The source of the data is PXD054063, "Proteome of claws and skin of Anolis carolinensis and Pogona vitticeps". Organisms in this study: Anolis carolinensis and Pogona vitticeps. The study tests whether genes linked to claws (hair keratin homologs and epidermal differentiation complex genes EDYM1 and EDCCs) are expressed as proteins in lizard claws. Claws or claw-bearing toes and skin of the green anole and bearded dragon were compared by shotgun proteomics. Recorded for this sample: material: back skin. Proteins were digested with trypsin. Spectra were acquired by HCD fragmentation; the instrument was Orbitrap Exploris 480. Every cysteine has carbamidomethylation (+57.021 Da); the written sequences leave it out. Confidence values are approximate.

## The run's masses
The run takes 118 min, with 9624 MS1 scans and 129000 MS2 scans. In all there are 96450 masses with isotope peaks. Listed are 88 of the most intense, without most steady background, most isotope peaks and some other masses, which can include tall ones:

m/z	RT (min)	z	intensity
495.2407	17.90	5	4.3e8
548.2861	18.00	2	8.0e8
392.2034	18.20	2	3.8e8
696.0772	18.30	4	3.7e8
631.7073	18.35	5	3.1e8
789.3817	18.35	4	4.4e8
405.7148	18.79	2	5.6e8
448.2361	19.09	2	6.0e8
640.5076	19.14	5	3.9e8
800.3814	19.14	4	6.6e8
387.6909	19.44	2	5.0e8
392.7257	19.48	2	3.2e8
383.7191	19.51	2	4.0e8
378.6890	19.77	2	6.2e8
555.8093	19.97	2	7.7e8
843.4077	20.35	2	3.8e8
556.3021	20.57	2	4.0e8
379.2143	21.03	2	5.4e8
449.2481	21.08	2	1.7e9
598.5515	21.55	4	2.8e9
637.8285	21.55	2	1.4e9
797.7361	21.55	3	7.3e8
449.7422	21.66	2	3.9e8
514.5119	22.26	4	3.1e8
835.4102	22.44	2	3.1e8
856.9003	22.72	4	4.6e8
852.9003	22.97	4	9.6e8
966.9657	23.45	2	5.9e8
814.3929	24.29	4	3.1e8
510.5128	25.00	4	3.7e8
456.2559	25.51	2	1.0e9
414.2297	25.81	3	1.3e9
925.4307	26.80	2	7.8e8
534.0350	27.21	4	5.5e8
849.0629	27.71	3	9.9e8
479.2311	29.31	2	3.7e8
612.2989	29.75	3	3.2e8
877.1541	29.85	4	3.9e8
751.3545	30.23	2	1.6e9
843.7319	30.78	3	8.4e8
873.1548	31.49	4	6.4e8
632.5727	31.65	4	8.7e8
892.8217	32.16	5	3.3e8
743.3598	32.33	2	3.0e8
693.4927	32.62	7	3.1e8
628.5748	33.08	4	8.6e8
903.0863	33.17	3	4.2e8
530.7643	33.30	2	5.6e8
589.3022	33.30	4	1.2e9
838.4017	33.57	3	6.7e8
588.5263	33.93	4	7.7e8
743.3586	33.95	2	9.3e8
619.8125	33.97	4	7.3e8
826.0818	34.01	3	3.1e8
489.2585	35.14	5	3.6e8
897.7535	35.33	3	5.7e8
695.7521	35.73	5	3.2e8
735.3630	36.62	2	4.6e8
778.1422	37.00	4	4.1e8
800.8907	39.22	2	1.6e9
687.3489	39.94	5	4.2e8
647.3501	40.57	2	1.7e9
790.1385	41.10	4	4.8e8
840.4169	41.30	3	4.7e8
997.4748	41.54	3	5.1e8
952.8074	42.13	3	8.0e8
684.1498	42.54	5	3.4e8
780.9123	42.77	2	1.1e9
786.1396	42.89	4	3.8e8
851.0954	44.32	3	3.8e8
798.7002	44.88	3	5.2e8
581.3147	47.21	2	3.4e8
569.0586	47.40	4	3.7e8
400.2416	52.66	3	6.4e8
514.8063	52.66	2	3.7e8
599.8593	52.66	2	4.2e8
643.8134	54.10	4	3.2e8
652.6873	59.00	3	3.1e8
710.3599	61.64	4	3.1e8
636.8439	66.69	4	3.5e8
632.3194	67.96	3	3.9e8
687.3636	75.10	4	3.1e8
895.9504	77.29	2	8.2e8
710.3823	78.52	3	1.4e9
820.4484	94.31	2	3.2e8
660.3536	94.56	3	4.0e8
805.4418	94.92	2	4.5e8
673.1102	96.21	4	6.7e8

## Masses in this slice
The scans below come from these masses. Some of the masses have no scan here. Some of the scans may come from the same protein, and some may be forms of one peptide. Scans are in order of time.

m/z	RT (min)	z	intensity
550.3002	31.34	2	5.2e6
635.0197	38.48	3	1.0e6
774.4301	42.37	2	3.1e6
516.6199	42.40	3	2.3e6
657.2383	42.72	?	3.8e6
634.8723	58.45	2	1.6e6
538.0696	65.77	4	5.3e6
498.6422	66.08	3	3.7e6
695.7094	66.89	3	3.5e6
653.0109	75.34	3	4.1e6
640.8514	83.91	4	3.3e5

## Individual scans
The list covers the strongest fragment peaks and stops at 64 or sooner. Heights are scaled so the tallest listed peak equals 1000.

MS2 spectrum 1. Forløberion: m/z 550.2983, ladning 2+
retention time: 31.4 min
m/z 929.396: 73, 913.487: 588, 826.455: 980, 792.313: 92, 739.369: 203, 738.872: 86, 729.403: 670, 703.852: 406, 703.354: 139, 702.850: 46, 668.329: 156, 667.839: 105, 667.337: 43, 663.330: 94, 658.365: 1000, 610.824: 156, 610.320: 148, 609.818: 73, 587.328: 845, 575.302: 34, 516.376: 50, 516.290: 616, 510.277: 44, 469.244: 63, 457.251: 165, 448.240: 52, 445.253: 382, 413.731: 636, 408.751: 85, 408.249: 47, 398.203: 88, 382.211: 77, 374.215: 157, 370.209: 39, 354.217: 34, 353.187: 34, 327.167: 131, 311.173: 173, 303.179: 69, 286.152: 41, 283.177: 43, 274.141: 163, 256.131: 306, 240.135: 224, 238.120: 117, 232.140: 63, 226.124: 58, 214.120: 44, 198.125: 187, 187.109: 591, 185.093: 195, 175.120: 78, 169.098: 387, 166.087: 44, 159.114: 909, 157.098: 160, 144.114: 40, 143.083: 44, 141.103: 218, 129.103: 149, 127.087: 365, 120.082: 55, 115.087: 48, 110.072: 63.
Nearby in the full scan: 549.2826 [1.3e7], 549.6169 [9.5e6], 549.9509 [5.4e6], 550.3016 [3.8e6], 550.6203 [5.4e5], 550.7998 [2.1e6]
Peptide call: SVSPAAAAAAAGR - 99%
Source protein: Titin (TTN, A0ABM5EUM0)
Peak annotations: {"y1": 175.120, "y2": 232.140, "y3": 303.179, "y4": 374.215, "y5": 445.253, "y6": 516.290, "y7": 587.328, "y8": 658.365, "y9": 729.403, "y10": 826.455, "y10++": 413.731, "y11": 913.487, "y11++": 457.251, "b2": 187.109, "b3": 274.141, "y3-NH3": 286.152, "y11-H2O++": 448.240, "b2-H2O": 169.098, "b3-H2O": 256.131, "b4-H2O": 353.187, "a2": 159.114, "internal-AA-CO": 115.087, "internal-AA": 143.083, "internal-SP-CO": 157.098, "internal-SP": 185.093, "internal-AAA": 214.120, "internal-PAA": 240.135, "internal-PAAA": 311.173, "internal-SPAA": 327.167, "internal-PAAAA": 382.211}

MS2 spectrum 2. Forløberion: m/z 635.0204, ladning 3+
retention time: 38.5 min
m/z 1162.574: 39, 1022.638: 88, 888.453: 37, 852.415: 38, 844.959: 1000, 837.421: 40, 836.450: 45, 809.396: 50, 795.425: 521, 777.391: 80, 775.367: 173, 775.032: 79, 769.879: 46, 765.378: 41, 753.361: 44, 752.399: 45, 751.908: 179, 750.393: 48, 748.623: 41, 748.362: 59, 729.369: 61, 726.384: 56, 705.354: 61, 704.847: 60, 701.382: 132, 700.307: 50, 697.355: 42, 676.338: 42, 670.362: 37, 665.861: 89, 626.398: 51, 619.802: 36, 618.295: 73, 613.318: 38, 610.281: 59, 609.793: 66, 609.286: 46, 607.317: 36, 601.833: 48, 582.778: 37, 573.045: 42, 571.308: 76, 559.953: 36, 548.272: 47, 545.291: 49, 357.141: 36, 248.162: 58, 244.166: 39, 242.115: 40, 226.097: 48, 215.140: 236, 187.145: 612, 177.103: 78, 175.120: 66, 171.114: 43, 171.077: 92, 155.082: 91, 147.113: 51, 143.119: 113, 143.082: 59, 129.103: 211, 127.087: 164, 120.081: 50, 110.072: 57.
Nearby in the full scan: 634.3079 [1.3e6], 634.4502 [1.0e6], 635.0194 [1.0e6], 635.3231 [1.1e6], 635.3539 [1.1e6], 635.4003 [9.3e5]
Peptide call: TIVSTAQITQTTQRQAR - 90%
Source protein: Titin (TTN, A0ABM5EUM0)
Peak annotations: {"y1": 175.120, "y9++": 545.291, "y10++": 601.833, "y11++": 665.861, "y13++": 751.908, "y14++": 795.425, "y15++": 844.959, "b2": 215.140, "b7": 701.382, "y15-NH3++": 836.450, "a2": 187.145}

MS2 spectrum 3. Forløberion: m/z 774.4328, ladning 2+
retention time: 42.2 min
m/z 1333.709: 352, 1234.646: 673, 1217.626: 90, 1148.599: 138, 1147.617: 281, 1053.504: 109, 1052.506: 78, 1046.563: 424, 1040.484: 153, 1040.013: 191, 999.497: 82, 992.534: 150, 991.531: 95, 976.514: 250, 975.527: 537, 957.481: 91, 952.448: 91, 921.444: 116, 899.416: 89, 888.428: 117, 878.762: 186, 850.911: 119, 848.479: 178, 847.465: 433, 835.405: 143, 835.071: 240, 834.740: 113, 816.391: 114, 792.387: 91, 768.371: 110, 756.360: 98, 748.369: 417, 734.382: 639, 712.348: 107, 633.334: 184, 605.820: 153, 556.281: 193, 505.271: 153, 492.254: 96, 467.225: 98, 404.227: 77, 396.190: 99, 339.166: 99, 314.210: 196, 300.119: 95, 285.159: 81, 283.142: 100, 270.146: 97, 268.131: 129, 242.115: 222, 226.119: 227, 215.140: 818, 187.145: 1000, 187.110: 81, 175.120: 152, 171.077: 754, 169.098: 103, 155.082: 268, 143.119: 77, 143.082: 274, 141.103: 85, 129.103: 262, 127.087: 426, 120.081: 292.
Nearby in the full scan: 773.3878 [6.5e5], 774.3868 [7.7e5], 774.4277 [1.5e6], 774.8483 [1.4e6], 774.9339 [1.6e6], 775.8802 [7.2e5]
Peptide call: TIVSTAQITQTTQR - 90%
Source protein: Titin (TTN, A0ABM5EUM0)
Peak annotations: {"y1": 175.120, "y3": 404.227, "y4": 505.271, "y5": 633.334, "y6": 734.382, "y7": 847.465, "y8": 975.527, "y9": 1046.563, "y10": 1147.617, "y11": 1234.646, "y12": 1333.709, "b2": 215.140, "b3": 314.210, "y11-NH3": 1217.626, "a2": 187.145, "internal-VS-H2O": 169.098, "internal-VS": 187.110}

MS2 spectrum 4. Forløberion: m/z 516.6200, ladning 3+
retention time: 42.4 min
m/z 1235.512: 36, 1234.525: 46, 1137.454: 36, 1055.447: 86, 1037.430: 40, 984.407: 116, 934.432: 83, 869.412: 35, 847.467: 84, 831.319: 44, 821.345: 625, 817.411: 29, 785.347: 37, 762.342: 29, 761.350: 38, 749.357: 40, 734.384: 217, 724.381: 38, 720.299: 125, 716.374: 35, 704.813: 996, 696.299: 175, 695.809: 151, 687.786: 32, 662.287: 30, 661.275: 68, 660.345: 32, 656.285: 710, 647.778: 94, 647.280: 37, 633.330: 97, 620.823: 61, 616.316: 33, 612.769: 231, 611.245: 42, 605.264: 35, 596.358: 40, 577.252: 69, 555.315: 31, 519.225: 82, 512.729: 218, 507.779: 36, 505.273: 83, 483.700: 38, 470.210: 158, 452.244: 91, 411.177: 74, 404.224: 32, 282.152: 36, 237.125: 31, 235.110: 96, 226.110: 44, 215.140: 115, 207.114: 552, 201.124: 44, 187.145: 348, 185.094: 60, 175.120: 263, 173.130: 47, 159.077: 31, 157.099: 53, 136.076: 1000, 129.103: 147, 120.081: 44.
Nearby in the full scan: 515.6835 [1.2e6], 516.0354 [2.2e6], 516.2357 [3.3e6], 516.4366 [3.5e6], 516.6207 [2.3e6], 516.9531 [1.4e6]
The same neutral mass as scan 3, in a different charge state and at about the same time. The peaks in common include that scan's b2, y1, y3, y4, y5, y6 and y7.
Peptide call: TIVSTAQITQTTQR - 99%
Source protein: Titin (TTN, A0ABM5EUM0)
Peak annotations: {"y1": 175.120, "y3": 404.224, "y4": 505.273, "y5": 633.330, "y6": 734.384, "y7": 847.467, "b2": 215.140, "y5-NH3": 616.316, "y6-H2O": 716.374, "b6-H2O": 555.315, "a2": 187.145}

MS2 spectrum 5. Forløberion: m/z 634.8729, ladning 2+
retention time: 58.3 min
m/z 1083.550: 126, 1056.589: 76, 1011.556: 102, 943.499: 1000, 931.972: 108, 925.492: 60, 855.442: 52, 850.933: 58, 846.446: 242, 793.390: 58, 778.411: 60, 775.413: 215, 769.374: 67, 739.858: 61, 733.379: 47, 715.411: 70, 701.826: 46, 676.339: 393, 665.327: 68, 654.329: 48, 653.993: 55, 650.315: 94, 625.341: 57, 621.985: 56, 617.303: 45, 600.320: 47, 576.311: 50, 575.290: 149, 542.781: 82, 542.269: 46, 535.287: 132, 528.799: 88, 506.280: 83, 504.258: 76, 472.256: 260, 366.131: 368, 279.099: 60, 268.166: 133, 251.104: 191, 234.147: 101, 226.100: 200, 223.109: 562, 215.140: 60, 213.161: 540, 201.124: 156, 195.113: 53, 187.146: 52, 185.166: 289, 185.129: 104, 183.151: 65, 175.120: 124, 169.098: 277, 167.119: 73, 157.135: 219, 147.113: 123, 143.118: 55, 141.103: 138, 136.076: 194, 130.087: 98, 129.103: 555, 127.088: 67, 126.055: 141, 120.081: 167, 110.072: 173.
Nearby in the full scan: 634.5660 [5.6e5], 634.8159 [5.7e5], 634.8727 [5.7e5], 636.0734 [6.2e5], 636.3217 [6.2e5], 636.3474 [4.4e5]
Peptide call: LVIPAVTAANSGR - 99%
Source protein: Titin (TTN, A0ABM5EUM0)
Peak annotations: {"y1": 175.120, "y5": 504.258, "y6": 575.290, "y7": 676.339, "y8": 775.413, "y9": 846.446, "y10": 943.499, "y10++": 472.256, "y11": 1056.589, "y11++": 528.799, "b2": 213.161, "y10-H2O": 925.492, "a2": 185.166, "internal-PAV": 268.166}
Probable second peptide in the scan: AITGFKDPFSGK [z=2] - y1 147.113, b2 185.129, y5 535.287, y6 650.315, y7 778.411, y10 1083.550

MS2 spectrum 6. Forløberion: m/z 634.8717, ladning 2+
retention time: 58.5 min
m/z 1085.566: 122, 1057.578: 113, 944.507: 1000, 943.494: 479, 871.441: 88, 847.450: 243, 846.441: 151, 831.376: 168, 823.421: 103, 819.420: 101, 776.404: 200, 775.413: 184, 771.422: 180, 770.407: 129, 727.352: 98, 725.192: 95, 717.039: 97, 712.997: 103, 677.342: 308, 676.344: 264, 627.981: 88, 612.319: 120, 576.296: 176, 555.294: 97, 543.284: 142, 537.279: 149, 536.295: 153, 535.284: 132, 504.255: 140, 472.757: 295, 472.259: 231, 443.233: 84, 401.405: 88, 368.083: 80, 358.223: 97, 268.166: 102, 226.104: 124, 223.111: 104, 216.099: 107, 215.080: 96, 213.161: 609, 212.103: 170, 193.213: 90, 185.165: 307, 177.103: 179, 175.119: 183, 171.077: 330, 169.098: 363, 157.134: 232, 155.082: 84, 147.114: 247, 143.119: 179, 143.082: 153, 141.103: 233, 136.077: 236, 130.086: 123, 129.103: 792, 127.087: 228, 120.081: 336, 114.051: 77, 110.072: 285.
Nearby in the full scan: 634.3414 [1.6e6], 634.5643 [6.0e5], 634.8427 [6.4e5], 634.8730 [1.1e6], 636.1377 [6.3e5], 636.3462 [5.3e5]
Same precursor as scan 5 and at about the same time. The peaks in common include scan 5's b2, y1, y5, y7, y8, y9, y10 and y10++.
Peptide call: LVIPAVTAANSGR - 99%
Source protein: Titin (TTN, A0ABM5EUM0)
Peak annotations: {"y1": 175.119, "y5": 504.255, "y7": 676.344, "y8": 775.413, "y9": 846.441, "y10": 943.494, "y10++": 472.259, "b2": 213.161, "a2": 185.165, "internal-PAV": 268.166}

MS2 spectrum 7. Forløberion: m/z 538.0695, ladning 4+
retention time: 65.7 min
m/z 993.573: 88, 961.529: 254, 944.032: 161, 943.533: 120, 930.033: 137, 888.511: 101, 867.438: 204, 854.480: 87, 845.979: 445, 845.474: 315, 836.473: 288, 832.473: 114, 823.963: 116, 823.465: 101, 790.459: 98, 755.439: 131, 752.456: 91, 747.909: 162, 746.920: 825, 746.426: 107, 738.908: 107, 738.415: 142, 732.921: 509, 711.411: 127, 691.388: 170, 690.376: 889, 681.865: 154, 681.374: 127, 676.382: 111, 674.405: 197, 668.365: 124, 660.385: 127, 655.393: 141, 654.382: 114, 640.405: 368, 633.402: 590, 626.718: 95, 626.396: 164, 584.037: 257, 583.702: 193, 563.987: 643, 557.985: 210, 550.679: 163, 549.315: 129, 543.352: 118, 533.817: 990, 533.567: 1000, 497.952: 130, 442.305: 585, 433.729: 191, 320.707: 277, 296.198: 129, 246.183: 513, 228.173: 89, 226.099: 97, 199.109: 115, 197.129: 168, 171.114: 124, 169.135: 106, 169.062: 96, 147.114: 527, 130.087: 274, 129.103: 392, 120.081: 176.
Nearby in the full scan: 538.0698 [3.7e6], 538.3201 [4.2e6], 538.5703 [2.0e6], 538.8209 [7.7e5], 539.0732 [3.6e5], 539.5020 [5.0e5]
Peptide call: QGSQVRLDVRVTGIPTPVVK - 99%
Source protein: Titin (TTN, A0ABM5EUM0)
Peak annotations: {"y1": 147.114, "y2": 246.183, "y4": 442.305, "y5": 543.352, "y6": 640.405, "y6++": 320.707, "y12++": 633.402, "y15+++": 550.679, "y16+++": 583.702, "y17+++": 626.396, "y18+++": 655.393, "y19+++": 674.405, "b14++": 755.439, "b16++": 854.480, "y1-H2O": 129.103, "y1-NH3": 130.087, "y2-H2O": 228.173, "b2-NH3": 169.062, "b8-NH3": 867.438, "b8-H2O++": 433.729, "b13-NH3++": 690.376, "b14-H2O++": 746.426, "b14-NH3++": 746.920, "b16-H2O++": 845.474, "b16-NH3++": 845.979, "b18-H2O++": 943.533, "b18-NH3++": 944.032, "b19-NH3++": 993.573, "p-H2O++++": 533.567, "p-NH3++++": 533.817, "internal-PV-CO": 169.135, "internal-GI": 171.114, "internal-PV": 197.129, "internal-PT": 199.109, "internal-PVV": 296.198, "y16+++ M+1": 584.037}

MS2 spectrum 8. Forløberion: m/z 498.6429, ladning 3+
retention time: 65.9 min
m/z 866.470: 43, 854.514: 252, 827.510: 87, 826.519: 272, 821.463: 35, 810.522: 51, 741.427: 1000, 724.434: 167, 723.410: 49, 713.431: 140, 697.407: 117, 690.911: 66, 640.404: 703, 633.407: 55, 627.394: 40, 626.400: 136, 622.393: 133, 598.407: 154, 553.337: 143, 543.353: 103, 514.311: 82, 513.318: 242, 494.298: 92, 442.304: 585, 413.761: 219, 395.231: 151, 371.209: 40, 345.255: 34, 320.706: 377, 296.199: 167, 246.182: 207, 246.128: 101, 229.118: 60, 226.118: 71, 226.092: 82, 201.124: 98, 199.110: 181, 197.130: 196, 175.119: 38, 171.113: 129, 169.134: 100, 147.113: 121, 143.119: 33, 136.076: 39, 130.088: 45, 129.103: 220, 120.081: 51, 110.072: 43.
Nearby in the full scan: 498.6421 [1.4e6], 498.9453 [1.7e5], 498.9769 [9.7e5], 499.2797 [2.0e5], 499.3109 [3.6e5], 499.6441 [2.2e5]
Relative to scan 7, the neutral mass is about 655.34 Da lighter. The peaks in common include that scan's y1, y2, y4, y5, y6, y6++ and y12++.
Peptide call: LDVRVTGIPTPVVK - 99%
Source protein: Titin (TTN, A0ABM5EUM0)
Peak annotations: {"y1": 147.113, "y2": 246.182, "y3": 345.255, "y4": 442.304, "y5": 543.353, "y6": 640.404, "y6++": 320.706, "y8": 810.522, "y12++": 633.407, "y13++": 690.911, "b2": 229.118, "b7": 741.427, "b8": 854.514, "y1-H2O": 129.103, "y1-NH3": 130.088, "y6-H2O": 622.393, "b7-H2O": 723.410, "a2": 201.124, "a7": 713.431, "a8": 826.519, "internal-GI-CO": 143.119, "internal-PV-CO": 169.134, "internal-GI": 171.113, "internal-PV": 197.130, "internal-PT": 199.110, "internal-PVV": 296.199, "internal-PTPV": 395.231, "internal-PTPVV": 494.298}

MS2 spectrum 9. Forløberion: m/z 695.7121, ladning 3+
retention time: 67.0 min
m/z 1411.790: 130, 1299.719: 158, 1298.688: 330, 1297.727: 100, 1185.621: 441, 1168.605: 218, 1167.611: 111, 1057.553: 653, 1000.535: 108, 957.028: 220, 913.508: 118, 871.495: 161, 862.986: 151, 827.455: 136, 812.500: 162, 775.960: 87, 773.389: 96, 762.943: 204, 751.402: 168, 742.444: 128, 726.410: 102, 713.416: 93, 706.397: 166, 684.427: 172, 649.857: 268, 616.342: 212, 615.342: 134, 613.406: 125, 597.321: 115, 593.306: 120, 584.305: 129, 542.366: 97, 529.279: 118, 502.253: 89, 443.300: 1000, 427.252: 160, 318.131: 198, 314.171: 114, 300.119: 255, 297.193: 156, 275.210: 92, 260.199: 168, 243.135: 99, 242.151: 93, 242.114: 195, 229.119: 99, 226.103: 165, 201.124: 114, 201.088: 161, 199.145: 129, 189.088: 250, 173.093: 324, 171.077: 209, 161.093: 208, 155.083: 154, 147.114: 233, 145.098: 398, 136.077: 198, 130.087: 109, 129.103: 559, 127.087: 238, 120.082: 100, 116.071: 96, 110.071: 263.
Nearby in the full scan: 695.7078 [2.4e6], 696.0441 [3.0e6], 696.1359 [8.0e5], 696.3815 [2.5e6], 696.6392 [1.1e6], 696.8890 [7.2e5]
Peptide call: ATSTAELLIQGEEEAVPAKK - 99%
Source protein: Titin (TTN, A0ABM5EUM0)
Peak annotations: {"y1": 147.114, "y2": 275.210, "y4": 443.300, "y5": 542.366, "y6": 613.406, "y7": 742.444, "y8": 871.495, "y9": 1000.535, "y10": 1057.553, "y10++": 529.279, "y11": 1185.621, "y11++": 593.306, "y12": 1298.688, "y12++": 649.857, "y13": 1411.790, "y13++": 706.397, "y14++": 762.943, "y15++": 827.455, "y16++": 862.986, "y17++": 913.508, "y18++": 957.028, "b2": 173.093, "y1-H2O": 129.103, "y1-NH3": 130.087, "y8-H2O++": 427.252, "y11-H2O": 1167.611, "y11-NH3": 1168.605, "y11-H2O++": 584.305, "b2-H2O": 155.083, "b3-H2O": 242.114, "a2": 145.098, "internal-TS-CO": 161.093, "internal-TS-H2O": 171.077, "internal-TS": 189.088, "internal-AE": 201.088, "internal-IQ": 242.151, "internal-EL": 243.135, "internal-PAK": 297.193, "internal-AEL": 314.171}

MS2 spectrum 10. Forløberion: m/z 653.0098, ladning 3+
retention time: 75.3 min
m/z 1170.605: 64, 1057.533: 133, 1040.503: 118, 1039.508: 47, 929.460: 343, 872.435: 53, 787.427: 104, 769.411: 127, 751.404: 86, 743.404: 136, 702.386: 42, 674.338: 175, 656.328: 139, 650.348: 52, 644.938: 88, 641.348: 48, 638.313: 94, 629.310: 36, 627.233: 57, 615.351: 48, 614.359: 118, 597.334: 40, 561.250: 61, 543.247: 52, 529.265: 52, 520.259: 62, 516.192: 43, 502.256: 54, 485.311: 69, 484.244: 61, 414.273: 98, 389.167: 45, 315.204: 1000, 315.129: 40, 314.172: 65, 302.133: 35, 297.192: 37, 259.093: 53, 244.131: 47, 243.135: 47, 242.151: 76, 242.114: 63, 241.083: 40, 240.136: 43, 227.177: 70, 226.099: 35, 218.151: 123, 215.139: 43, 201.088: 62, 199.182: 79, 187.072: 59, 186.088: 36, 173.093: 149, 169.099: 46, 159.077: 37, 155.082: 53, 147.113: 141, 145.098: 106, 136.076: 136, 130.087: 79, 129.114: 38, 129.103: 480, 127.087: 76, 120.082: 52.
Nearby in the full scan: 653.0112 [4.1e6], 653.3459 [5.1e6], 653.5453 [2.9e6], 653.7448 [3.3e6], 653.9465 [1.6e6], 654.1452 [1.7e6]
Relative to scan 9, the neutral mass is about 128.11 Da lighter. Recurring here: scan 9's b2 and y1. Moved by the same mass: that scan's y6 to 485.311 (y5 here), y8 to 743.404 (y7 here), y9 to 872.435 (y8 here), y10 to 929.460 (y9 here), y11 to 1057.533 (y10 here).
Peptide call: ATSTAELLIQGEEEAVPAK - 99%
Source protein: Titin (TTN, A0ABM5EUM0)
Peak annotations: {"y1": 147.113, "y2": 218.151, "y3": 315.204, "y4": 414.273, "y5": 485.311, "y6": 614.359, "y7": 743.404, "y8": 872.435, "y9": 929.460, "y10": 1057.533, "y10++": 529.265, "y11": 1170.605, "b2": 173.093, "b6": 561.250, "b7": 674.338, "b8": 787.427, "y1-H2O": 129.103, "y1-NH3": 130.087, "y3-H2O": 297.192, "y6-NH3": 597.334, "y10-H2O": 1039.508, "y10-NH3": 1040.503, "y10-H2O++": 520.259, "b2-H2O": 155.082, "b3-H2O": 242.114, "b6-H2O": 543.247, "b7-H2O": 656.328, "b8-H2O": 769.411, "a2": 145.098, "internal-GE-CO": 159.077, "internal-PA": 169.099, "internal-QG": 186.088, "internal-GE": 187.072, "internal-LL-CO": 199.182, "internal-AE": 201.088, "internal-EL-CO": 215.139, "internal-LL": 227.177, "internal-EE-H2O": 241.083, "internal-IQ": 242.151, "internal-EL": 243.135, "internal-EE": 259.093, "internal-AEL": 314.172, "internal-QGE": 315.129, "internal-STAE": 389.167}

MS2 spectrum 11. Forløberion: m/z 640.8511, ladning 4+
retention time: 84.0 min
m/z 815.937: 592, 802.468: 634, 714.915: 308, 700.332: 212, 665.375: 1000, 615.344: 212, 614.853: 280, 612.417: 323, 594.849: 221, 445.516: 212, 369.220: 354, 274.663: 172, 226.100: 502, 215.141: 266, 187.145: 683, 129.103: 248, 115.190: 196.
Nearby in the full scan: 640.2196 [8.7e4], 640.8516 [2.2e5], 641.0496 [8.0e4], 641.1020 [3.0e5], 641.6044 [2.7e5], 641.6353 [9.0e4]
Peptide call: TLATAEMVIDSVTGQQLPHKAPPR - 90%
Source protein: Titin (TTN, A0ABM5EUM0)
Peak annotations: {"y3": 369.220, "y7": 802.468, "y11++": 614.853, "y12++": 665.375, "y13++": 714.915, "y15++": 815.937, "b2": 215.141, "b7-H2O": 700.332, "a2": 187.145}

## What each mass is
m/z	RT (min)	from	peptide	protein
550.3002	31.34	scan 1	SVSPAAAAAAAGR	TTN
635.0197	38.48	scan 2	TIVSTAQITQTTQRQAR	TTN
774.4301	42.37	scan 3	TIVSTAQITQTTQR	TTN
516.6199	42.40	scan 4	TIVSTAQITQTTQR	TTN
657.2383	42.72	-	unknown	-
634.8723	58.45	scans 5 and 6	LVIPAVTAANSGR	TTN
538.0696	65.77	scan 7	QGSQVRLDVRVTGIPTPVVK	TTN
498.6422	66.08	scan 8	LDVRVTGIPTPVVK	TTN
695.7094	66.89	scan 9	ATSTAELLIQGEEEAVPAKK	TTN
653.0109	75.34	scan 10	ATSTAELLIQGEEEAVPAK	TTN
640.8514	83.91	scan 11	TLATAEMVIDSVTGQQLPHKAPPR	TTN

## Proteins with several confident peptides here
- Scans 1, 2, 3, 4, 5, 6, 7, 8, 9, 10 and 11: 9 peptides of Titin (TTN, A0ABM5EUM0). These scans cover residues 65-77, 117-136, 185-204, 207-223, 236-259 and 309-321 of its 35318 residues.